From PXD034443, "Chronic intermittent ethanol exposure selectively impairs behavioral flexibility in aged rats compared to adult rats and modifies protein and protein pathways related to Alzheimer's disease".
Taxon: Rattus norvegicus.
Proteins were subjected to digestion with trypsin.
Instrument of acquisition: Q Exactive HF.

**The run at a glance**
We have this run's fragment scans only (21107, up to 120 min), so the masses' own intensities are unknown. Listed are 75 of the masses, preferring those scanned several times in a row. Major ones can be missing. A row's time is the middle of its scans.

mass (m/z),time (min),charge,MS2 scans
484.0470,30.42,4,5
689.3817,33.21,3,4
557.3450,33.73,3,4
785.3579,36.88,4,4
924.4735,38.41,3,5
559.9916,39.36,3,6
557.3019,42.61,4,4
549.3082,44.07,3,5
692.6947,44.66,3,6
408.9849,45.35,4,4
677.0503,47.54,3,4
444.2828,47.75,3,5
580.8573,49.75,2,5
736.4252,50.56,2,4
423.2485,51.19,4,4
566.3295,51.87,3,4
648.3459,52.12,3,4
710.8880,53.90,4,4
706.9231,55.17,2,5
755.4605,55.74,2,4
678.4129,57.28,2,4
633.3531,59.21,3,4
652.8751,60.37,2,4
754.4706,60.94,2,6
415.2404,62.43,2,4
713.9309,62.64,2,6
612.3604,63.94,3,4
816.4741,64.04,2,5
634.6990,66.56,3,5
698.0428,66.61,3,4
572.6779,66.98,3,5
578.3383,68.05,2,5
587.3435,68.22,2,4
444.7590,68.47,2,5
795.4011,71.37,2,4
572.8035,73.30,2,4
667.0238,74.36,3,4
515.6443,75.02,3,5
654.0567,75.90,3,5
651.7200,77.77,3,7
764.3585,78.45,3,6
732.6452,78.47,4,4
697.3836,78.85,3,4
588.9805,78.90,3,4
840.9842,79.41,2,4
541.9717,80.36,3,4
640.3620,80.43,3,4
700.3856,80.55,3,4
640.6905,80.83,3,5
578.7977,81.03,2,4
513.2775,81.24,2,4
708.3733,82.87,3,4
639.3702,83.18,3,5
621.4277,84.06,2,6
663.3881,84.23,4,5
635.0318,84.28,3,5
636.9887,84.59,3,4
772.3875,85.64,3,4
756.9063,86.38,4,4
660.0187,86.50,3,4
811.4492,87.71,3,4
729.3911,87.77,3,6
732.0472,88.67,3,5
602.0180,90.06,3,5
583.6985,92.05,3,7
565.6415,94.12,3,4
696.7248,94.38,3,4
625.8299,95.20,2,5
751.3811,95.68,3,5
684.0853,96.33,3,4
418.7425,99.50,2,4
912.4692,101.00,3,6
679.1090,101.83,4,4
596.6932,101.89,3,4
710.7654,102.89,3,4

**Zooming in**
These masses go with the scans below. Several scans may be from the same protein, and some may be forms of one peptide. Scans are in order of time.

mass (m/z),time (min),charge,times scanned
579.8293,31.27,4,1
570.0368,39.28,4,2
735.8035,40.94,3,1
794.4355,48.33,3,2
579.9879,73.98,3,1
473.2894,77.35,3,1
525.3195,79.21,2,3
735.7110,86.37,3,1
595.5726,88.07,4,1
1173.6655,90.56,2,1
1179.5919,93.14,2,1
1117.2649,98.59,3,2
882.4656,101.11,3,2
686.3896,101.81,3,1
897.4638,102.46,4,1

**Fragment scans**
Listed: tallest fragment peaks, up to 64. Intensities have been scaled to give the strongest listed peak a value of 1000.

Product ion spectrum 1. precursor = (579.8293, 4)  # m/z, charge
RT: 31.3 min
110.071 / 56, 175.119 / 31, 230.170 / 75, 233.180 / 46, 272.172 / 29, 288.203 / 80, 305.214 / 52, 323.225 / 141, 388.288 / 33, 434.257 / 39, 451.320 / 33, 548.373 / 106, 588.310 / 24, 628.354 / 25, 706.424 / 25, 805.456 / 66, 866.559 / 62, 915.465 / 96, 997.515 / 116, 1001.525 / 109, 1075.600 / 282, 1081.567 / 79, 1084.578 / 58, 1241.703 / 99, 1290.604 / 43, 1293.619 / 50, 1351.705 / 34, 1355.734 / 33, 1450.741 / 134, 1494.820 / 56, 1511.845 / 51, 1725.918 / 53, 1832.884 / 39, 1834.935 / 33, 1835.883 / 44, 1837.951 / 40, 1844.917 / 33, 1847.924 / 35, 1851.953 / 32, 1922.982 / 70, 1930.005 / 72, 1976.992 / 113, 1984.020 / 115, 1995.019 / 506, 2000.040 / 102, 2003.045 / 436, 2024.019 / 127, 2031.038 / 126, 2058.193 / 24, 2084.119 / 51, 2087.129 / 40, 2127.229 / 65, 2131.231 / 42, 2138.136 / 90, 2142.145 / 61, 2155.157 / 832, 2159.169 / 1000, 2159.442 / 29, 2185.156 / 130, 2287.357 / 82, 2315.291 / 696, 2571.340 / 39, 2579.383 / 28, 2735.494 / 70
Labelled peaks:
451.320 → y1
548.373 → y2
805.456 → y4
1075.600 → y7
1450.741 → y10
628.354 → y11+++
434.257 → b1
866.559 → b2
1241.703 → b5
1355.734 → b7
1511.845 → b8
1494.820 → b8-NH3
305.214 → cleaved tag
Suggested sequence: (tmtpro)-EK(tmtpro)PYN(deam)GGRPC(cam)PK(tmtpro) [fairly high]
Source protein: Thrombospondin type-1 domain-containing protein 7A (Thsd7a, F1MA97)

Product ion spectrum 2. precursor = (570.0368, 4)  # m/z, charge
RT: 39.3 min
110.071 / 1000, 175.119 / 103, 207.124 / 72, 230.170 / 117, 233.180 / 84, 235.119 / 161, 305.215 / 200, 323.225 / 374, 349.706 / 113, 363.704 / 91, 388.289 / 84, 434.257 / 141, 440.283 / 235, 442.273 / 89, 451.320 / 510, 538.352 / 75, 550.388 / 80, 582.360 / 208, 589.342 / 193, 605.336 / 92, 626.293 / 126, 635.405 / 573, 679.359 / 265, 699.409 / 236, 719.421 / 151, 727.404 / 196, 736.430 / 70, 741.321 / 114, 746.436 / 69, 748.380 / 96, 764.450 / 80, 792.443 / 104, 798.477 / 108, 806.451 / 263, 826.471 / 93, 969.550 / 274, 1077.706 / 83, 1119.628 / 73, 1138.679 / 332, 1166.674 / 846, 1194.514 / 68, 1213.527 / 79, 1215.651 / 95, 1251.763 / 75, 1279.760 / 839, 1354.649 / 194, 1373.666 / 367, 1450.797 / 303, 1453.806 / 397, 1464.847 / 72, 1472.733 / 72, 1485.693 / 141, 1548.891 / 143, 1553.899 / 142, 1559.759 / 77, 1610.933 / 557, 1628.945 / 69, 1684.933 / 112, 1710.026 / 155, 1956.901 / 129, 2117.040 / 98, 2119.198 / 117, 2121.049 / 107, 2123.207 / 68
Labelled peaks: none made
Suggested sequence: no reliable match

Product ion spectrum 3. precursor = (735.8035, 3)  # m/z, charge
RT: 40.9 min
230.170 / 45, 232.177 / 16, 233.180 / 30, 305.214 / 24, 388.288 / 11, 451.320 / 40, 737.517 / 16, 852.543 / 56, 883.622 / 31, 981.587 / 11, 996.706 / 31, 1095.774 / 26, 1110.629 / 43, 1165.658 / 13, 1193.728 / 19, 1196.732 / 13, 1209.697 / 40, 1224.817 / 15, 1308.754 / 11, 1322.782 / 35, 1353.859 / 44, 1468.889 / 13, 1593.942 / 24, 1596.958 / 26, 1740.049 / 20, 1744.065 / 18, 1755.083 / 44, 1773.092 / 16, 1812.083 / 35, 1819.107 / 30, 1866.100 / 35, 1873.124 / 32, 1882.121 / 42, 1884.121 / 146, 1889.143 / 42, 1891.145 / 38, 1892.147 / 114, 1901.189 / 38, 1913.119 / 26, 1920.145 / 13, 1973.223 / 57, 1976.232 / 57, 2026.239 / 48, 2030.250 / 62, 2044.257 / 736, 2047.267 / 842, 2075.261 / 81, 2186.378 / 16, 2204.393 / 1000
Labelled peaks:
451.320 → y1
883.622 → y2
996.706 → y3
1095.774 → y4
1224.817 → y5
1353.859 → y6
1468.889 → y7
737.517 → b1
852.543 → b2
981.587 → b3
1110.629 → b4
1209.697 → b5
1322.782 → b6
1755.083 → b7
305.214 → cleaved tag
Suggested sequence: (tmtpro)-K(tmtpro)DEEVLK(tmtpro)K(tmtpro) [fairly high]
Source protein: Spliceosome RNA helicase Ddx39b (Ddx39b, Q63413)

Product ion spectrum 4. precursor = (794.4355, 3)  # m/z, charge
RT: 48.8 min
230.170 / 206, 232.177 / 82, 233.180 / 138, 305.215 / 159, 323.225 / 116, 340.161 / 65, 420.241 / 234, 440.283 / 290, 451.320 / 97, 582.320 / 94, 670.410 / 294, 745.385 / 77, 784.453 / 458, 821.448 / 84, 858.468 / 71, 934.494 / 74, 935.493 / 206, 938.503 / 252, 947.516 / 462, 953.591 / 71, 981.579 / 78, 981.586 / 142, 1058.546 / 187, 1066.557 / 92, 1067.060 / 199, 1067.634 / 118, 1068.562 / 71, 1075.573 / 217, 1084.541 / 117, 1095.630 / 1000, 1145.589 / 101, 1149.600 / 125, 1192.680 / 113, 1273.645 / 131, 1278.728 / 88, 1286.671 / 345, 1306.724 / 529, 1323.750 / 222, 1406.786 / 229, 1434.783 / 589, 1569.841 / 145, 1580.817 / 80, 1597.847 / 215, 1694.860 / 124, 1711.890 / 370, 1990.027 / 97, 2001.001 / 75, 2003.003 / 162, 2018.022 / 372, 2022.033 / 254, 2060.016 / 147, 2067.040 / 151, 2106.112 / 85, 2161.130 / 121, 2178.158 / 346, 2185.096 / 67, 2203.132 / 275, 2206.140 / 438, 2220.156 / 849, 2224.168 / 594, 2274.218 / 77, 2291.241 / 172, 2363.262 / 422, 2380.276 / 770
Labelled peaks: none made
Suggested sequence: unassigned

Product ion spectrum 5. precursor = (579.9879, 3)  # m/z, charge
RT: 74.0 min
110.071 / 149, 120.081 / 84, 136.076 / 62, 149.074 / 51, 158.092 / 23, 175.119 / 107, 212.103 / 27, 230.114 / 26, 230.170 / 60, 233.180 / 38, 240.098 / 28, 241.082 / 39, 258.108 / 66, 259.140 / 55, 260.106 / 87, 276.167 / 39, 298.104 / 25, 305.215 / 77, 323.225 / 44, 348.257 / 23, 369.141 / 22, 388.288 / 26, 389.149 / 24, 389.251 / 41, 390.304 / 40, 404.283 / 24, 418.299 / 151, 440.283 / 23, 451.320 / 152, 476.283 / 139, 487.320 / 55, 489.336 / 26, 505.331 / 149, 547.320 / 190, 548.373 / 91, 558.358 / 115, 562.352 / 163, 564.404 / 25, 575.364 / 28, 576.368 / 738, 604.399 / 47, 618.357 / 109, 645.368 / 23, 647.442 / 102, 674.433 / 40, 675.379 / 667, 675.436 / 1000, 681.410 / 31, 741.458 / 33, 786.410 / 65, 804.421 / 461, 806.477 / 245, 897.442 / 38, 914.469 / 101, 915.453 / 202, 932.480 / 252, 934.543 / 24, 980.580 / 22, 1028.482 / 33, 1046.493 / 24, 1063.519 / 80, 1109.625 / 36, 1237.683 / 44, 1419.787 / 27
Labelled peaks:
175.119 → y1
276.167 → y2
389.251 → y3
476.283 → y4
547.320 → y5
618.357 → y6
675.379 → y7
804.421 → y8
932.480 → y9
1063.519 → y10
418.299 → b1
505.331 → b2
576.368 → b3
675.436 → b4
806.477 → b5
934.543 → b6
158.092 → y1-NH3
259.140 → y2-NH3
786.410 → y8-H2O
914.469 → y9-H2O
915.453 → y9-NH3
1046.493 → y10-NH3
487.320 → b2-H2O
558.358 → b3-H2O
390.304 → a1
548.373 → a3
647.442 → a4
212.103 → int(AAS-H2O)
230.114 → int(AAS)
240.098 → int(QE-H2O)
258.108 → int(QE)
260.106 → int(MQ)
389.149 → int(MQE)
305.215 → cleaved tag
Suggested sequence: (tmtpro)-ISAVMQEGAASLTR [high]
Source protein: Rho GTPase activating protein 32 (Arhgap32, A0ABK0LN08)

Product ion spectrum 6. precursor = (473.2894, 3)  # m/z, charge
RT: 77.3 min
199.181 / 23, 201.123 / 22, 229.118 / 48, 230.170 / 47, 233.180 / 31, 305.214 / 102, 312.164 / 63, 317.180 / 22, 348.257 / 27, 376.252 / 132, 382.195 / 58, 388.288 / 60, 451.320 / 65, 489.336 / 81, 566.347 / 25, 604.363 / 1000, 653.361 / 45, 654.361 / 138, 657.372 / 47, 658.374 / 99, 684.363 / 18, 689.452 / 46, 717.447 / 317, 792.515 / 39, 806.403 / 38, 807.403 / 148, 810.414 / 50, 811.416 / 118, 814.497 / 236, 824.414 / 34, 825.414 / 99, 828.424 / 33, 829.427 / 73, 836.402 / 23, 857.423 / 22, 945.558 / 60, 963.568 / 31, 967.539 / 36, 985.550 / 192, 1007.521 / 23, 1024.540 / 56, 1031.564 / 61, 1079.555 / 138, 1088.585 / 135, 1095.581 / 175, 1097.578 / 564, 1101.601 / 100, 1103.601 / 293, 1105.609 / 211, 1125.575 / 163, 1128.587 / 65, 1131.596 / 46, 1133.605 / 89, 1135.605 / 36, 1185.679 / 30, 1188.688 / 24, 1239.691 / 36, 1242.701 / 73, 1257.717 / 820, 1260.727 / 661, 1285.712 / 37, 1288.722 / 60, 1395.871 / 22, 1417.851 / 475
Labelled peaks:
451.320 → y1
566.347 → y2
376.252 → b1
689.452 → b4
967.539 → b6
348.257 → a1
1417.851 → precursor
305.214 → cleaved tag
Suggested sequence: (tmtpro)-AVTLYDK(tmtpro) [low]

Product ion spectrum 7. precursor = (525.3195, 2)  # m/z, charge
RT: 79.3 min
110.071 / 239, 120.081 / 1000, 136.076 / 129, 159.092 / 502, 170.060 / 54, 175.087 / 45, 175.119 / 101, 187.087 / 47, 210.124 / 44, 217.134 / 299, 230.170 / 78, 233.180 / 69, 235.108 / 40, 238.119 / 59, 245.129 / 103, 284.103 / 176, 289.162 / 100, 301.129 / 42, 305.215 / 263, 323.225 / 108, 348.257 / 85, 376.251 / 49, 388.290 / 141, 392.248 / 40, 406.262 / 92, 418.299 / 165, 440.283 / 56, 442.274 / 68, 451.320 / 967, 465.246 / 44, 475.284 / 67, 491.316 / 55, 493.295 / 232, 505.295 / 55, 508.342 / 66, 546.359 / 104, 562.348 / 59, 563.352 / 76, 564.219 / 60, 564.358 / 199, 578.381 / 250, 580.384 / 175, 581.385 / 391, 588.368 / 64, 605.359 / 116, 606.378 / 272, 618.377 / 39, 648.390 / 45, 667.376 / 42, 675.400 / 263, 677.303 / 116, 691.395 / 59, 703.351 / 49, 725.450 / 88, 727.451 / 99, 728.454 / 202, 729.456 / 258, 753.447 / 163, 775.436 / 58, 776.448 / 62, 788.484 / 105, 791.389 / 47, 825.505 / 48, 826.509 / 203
Labelled peaks: none made
Suggested sequence: unidentified

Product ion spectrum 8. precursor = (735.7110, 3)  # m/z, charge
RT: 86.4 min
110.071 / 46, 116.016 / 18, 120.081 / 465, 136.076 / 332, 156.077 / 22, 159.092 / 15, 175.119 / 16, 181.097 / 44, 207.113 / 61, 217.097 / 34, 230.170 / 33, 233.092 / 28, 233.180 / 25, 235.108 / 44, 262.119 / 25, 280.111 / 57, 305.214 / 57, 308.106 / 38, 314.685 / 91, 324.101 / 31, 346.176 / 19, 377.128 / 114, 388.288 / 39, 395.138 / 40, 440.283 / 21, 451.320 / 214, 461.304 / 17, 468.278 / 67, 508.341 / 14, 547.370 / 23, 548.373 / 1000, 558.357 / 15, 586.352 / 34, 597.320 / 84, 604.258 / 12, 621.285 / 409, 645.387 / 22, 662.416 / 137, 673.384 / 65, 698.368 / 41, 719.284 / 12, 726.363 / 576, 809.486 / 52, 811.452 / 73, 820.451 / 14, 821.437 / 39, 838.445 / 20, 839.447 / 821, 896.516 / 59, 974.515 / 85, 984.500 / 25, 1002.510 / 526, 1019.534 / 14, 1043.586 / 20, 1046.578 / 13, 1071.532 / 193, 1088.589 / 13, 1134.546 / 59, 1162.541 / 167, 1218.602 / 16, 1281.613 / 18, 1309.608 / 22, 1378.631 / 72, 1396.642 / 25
Labelled peaks:
451.320 → y1
548.373 → y2
662.416 → y3
809.486 → y4
896.516 → y5
1043.586 → y6
468.278 → b1
597.320 → b2
726.363 → b3
839.447 → b4
1002.510 → b5
1162.541 → b6
1309.608 → b7
1396.642 → b8
645.387 → y3-NH3
821.437 → b4-H2O
984.500 → b5-H2O
1378.631 → b8-H2O
440.283 → a1
698.368 → a3
811.452 → a4
974.515 → a5
1134.546 → a6
1281.613 → a7
207.113 → int(FS-CO)
217.097 → int(FS-H2O)
235.108 → int(FS)
262.119 → int(FN)
280.111 → int(C(cam)F-CO)
308.106 → int(C(cam)F)
324.101 → int(YC(cam))
377.128 → int(C(cam)FS-H2O)
395.138 → int(C(cam)FS)
120.081 → Imm-F
136.076 → Imm-Y
305.214 → cleaved tag
Suggested sequence: (tmtpro)-YEELYC(cam)FSFNPK(tmtpro) [high]
Source protein: Myotubularin related protein 7 (Mtmr7, A0A8I6GGY0)

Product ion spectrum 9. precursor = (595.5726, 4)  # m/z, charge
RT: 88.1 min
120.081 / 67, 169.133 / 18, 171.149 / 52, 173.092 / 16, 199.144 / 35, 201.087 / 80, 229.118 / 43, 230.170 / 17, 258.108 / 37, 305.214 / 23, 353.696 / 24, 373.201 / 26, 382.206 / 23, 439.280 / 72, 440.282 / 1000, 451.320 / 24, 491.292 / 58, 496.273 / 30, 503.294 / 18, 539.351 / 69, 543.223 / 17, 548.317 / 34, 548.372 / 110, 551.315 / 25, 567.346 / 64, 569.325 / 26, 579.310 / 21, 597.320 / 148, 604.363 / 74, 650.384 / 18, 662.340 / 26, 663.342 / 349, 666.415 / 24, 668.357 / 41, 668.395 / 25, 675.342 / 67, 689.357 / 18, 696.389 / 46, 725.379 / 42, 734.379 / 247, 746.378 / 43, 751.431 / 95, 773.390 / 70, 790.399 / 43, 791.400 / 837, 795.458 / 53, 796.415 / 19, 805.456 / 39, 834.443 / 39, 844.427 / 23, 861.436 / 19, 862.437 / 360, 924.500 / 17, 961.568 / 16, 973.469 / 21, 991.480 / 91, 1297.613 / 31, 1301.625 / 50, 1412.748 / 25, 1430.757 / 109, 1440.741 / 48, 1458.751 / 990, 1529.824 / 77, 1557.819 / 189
Labelled peaks:
451.320 → y1
548.372 → y2
805.456 → y4
604.363 → b3
751.431 → b4
961.568 → b6
120.081 → Imm-F
305.214 → cleaved tag
Suggested sequence: (tmtpro)-DAIFPIPVAC(cam)DAPC(cam)PK(tmtpro) [fairly high]
Source protein: Thrombospondin type-1 domain-containing protein 7A (Thsd7a, F1MA97)

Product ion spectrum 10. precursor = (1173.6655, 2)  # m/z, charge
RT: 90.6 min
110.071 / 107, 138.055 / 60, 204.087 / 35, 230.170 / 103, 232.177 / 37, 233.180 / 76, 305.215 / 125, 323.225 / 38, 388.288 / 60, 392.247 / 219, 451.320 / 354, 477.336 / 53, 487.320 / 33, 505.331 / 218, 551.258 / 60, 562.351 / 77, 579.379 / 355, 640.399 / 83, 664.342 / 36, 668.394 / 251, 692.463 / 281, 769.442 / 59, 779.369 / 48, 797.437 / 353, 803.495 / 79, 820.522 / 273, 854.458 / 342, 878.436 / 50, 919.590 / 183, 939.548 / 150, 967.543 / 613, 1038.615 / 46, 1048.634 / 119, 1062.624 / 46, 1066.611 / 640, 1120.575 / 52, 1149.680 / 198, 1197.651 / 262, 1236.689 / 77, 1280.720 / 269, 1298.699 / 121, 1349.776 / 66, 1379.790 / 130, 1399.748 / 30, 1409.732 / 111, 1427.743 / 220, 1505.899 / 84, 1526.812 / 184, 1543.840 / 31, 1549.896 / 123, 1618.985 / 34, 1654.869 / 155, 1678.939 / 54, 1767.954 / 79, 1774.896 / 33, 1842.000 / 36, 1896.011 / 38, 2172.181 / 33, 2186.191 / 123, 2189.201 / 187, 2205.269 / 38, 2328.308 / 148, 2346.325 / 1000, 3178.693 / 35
Labelled peaks:
451.320 → y1
579.379 → y2
692.463 → y3
820.522 → y4
919.590 → y5
1048.634 → y6
1149.680 → y7
1280.720 → y8
1379.790 → y9
1549.896 → y11
1678.939 → y12
1842.000 → y13
392.247 → b1
505.331 → b2
668.394 → b3
797.437 → b4
854.458 → b5
967.543 → b6
1066.611 → b7
1197.651 → b8
1298.699 → b9
1427.743 → b10
1526.812 → b11
1654.869 → b12
1767.954 → b13
1896.011 → b14
562.351 → y2-NH3
803.495 → y4-NH3
487.320 → b2-H2O
1409.732 → b10-H2O
477.336 → a2
640.399 → a3
769.442 → a4
939.548 → a6
1038.615 → a7
1399.748 → a10
2346.325 → precursor
305.215 → cleaved tag
Suggested sequence: (tmtpro)-SLYEGLVMTEVQIQK(tmtpro) [high]
Source protein: GrpE protein homolog 1, mitochondrial (Grpel1, P97576)

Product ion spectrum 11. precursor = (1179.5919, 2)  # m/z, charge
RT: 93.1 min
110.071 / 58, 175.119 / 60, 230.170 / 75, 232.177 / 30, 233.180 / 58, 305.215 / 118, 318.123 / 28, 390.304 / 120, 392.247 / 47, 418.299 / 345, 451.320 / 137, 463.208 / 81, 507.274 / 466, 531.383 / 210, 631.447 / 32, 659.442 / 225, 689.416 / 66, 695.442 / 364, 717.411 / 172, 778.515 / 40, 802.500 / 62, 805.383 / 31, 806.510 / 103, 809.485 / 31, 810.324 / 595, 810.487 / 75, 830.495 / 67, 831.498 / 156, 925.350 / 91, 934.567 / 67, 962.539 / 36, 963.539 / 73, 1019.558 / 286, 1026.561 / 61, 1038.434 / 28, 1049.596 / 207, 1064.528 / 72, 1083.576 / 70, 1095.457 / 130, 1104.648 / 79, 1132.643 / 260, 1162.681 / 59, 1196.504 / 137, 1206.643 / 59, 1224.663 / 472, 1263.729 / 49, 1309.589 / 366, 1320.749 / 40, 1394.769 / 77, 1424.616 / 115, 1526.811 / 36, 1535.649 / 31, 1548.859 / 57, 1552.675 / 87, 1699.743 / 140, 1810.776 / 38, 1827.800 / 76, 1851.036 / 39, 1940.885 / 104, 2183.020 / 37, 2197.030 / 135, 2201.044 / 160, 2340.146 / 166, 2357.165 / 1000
Labelled peaks:
175.119 → y1
463.208 → y3
810.324 → y6
925.350 → y7
1038.434 → y8
1095.457 → y9
1196.504 → y10
1309.589 → y11
1424.616 → y12
1552.675 → y13
1699.743 → y14
1827.800 → y15
1940.885 → y16
418.299 → b1
531.383 → b2
659.442 → b3
806.510 → b4
934.567 → b5
1049.596 → b6
1162.681 → b7
1263.729 → b8
1320.749 → b9
1548.859 → b11
318.123 → y2-NH3
1535.649 → y13-NH3
1810.776 → y15-NH3
390.304 → a1
631.447 → a3
778.515 → a4
305.215 → cleaved tag
Suggested sequence: (tmtpro)-LLQFQDLTGIDSMEQC(cam)R [high]
Source protein: FAS-associated factor 2 (rCG_24095, A6KAX8)

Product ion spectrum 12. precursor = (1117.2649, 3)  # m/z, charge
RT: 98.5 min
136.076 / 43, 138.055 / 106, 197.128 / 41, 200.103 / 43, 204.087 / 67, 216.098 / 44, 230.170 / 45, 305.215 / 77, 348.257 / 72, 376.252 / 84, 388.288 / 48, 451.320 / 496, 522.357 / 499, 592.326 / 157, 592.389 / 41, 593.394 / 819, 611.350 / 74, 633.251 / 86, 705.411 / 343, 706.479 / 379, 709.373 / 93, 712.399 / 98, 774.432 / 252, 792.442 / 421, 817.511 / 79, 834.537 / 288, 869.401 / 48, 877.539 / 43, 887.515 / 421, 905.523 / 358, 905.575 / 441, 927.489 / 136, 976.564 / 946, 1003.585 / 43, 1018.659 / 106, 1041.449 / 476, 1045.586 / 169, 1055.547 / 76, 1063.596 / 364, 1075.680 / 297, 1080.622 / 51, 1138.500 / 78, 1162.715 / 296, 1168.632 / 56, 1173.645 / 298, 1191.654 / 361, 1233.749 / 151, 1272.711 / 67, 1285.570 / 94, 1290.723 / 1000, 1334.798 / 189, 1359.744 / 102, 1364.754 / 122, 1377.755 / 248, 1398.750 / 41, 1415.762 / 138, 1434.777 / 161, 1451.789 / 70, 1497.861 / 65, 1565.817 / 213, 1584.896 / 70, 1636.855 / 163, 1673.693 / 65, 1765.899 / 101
Labelled peaks:
451.320 → y1
522.357 → y2
593.394 → y3
706.479 → y4
834.537 → y5
905.575 → y6
1018.659 → y7
1075.680 → y8
1162.715 → y9
1233.749 → y10
1334.798 → y11
1497.861 → y12
1584.896 → y13
376.252 → b1
592.326 → b3
705.411 → b4
792.442 → b5
905.523 → b6
976.564 → b7
1063.596 → b8
1191.654 → b9
1290.723 → b10
1377.755 → b11
1434.777 → b12
1565.817 → b13
1636.855 → b14
1765.899 → b15
817.511 → y5-NH3
774.432 → b5-H2O
887.515 → b6-H2O
1045.586 → b8-H2O
1173.645 → b9-H2O
1272.711 → b10-H2O
1359.744 → b11-H2O
348.257 → a1
200.103 → int(AQ)
216.098 → int(SQ)
136.076 → Imm-Y
305.215 → cleaved tag
Suggested sequence: (tmtpro)-ASEISIASQVSGMAESYTASGIAQIAAK(tmtpro) [high]
Source protein: Phosphatidylinositol transfer protein, membrane-associated 2 (Pitpnm2, F1LXD6)

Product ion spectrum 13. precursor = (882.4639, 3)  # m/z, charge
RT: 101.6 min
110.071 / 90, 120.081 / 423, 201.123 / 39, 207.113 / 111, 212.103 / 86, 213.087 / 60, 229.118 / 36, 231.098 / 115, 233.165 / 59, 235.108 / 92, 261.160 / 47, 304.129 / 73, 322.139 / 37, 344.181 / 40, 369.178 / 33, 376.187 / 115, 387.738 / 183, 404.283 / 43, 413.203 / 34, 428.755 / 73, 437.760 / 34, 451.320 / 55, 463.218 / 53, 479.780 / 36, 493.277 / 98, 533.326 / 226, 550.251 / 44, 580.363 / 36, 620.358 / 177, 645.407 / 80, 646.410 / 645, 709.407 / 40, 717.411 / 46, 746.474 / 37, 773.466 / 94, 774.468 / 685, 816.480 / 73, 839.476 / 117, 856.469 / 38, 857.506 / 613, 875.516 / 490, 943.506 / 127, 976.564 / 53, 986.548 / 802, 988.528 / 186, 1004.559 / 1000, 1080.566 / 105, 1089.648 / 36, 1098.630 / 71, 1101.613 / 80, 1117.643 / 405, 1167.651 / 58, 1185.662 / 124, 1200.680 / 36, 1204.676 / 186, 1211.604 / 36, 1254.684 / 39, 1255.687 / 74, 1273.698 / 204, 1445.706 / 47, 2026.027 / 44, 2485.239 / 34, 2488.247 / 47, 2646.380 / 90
Labelled peaks:
451.320 → y1
580.363 → y2
709.407 → y3
856.469 → y4
943.506 → y5
1080.566 → y6
1211.604 → y7
1445.706 → y9
2026.027 → y15
404.283 → b1
620.358 → b3
717.411 → b4
816.480 → b5
988.528 → b7
1101.613 → b8
1200.680 → b9
110.071 → Imm-H
120.081 → Imm-F
Suggested sequence: (tmtpro)-VTDPVGDIVSFMHSFEEK(tmtpro) [high]
Source protein: FAS-associated factor 2 (rCG_24095, A6KAX8)

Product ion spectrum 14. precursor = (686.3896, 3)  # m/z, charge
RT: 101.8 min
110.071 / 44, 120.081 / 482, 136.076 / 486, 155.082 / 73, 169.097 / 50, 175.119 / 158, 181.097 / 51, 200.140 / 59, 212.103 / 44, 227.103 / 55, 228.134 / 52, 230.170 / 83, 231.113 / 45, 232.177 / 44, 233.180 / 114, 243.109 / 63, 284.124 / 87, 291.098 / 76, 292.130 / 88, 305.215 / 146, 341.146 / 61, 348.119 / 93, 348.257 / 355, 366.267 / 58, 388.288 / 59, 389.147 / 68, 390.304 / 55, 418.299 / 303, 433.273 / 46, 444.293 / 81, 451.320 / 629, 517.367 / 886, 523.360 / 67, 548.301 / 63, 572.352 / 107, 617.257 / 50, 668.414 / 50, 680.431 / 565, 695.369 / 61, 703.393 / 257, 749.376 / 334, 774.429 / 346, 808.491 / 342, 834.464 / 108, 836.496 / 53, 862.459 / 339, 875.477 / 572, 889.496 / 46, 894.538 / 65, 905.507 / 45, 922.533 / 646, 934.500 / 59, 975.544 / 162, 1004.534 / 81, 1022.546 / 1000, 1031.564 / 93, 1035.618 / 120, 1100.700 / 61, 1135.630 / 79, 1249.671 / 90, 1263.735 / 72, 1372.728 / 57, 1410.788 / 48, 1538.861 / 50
Labelled peaks:
175.119 → y1
444.293 → y4
572.352 → y5
703.393 → y6
774.429 → y7
875.477 → y8
1022.546 → y9
1135.630 → y10
1249.671 → y11
418.299 → b1
517.367 → b2
680.431 → b3
808.491 → b4
922.533 → b5
1035.618 → b6
1004.534 → y9-H2O
905.507 → b5-NH3
390.304 → a1
894.538 → a5
200.140 → int(NI-CO)
228.134 → int(NI)
243.109 → int(QN)
292.130 → int(YQ)
120.081 → Imm-F
136.076 → Imm-Y
305.215 → cleaved tag
Suggested sequence: (tmtpro)-LVYQNIFTAMQAVVR [high]
Source protein: Guanine nucleotide-binding protein subunit alpha-11 (Gna11, Q9JID2)

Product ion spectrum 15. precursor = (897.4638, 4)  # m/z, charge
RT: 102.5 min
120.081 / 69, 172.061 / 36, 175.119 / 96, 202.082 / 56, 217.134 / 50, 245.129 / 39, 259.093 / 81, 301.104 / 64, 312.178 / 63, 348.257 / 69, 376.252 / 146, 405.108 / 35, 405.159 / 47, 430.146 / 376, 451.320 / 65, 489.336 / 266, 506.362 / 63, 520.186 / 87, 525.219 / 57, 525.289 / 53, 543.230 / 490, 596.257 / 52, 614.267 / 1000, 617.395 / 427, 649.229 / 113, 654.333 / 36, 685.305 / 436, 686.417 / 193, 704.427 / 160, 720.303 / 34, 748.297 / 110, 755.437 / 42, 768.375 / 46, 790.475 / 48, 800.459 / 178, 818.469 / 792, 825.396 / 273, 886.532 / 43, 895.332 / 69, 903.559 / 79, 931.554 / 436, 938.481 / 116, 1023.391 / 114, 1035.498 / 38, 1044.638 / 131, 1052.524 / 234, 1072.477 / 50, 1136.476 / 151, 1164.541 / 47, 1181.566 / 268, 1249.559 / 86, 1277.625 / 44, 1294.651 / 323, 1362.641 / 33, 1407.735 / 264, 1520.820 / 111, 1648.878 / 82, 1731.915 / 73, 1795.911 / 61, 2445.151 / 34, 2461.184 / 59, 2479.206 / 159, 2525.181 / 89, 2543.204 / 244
Labelled peaks:
175.119 → y1
312.178 → y2
525.289 → y4
654.333 → y5
768.375 → y6
825.396 → y7
938.481 → y8
1052.524 → y9
1181.566 → y10
1294.651 → y11
1407.735 → y12
1520.820 → y13
1648.878 → y14
1795.911 → y15
2543.204 → y21
376.252 → b1
489.336 → b2
617.395 → b3
704.427 → b4
818.469 → b5
931.554 → b6
1044.638 → b7
1035.498 → y9-NH3
1164.541 → y10-NH3
1277.625 → y11-NH3
1731.915 → y15-CH4SO
2479.206 → y21-CH4SO
2525.181 → y21-H2O
686.417 → b4-H2O
800.459 → b5-H2O
348.257 → a1
790.475 → a5
903.559 → a6
202.082 → int(SN)
217.134 → int(PF-CO)
245.129 → int(PF)
405.108 → int(C(cam)DE)
405.159 → int(PFC(cam))
520.186 → int(PFC(cam)D)
649.229 → int(PFC(cam)DE)
748.297 → int(PFC(cam)DEV)
120.081 → Imm-F
Suggested sequence: (tmtpro)-ALQSNILPFC(cam)DEVM(ox)QLLLENLGNENVHR [high]
Source protein: Importin subunit beta-1 (Kpnb1, P52296)

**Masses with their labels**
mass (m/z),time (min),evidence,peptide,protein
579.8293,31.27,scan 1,(tmtpro)-EK(tmtpro)PYN(deam)GGRPC(cam)PK(tmtpro),Thsd7a
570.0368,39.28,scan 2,unknown,-
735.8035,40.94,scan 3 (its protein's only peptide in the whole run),(tmtpro)-K(tmtpro)DEEVLK(tmtpro)K(tmtpro),Ddx39b (rests on one peptide)
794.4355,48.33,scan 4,unknown,-
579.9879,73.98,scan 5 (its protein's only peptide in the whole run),(tmtpro)-ISAVMQEGAASLTR,Arhgap32 (rests on one peptide)
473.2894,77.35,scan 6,(tmtpro)-AVTLYDK(tmtpro) (uncertain),-
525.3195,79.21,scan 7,unknown,-
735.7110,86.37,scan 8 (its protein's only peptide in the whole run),(tmtpro)-YEELYC(cam)FSFNPK(tmtpro),Mtmr7 (rests on one peptide)
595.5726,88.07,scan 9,(tmtpro)-DAIFPIPVAC(cam)DAPC(cam)PK(tmtpro),Thsd7a
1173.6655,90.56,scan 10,(tmtpro)-SLYEGLVMTEVQIQK(tmtpro),Grpel1
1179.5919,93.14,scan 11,(tmtpro)-LLQFQDLTGIDSMEQC(cam)R,FAS-associated factor 2 (A6KAX8)
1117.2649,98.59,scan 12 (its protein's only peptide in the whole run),(tmtpro)-ASEISIASQVSGMAESYTASGIAQIAAK(tmtpro),Pitpnm2 (rests on one peptide)
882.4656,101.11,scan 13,(tmtpro)-VTDPVGDIVSFMHSFEEK(tmtpro),FAS-associated factor 2 (A6KAX8)
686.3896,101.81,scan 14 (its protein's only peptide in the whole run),(tmtpro)-LVYQNIFTAMQAVVR,Gna11 (rests on one peptide)
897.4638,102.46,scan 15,(tmtpro)-ALQSNILPFC(cam)DEVM(ox)QLLLENLGNENVHR,Kpnb1

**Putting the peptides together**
- Scans 1 and 9: 2 peptides of Thrombospondin type-1 domain-containing protein 7A (Thsd7a, F1MA97). These scans cover residues 607-622 and 1053-1064 of its 1645 residues.
- Scans 11 and 13: 2 peptides of FAS-associated factor 2 (rCG_24095, A6KAX8). These scans cover residues 17-33 and 110-127 of its 426 residues.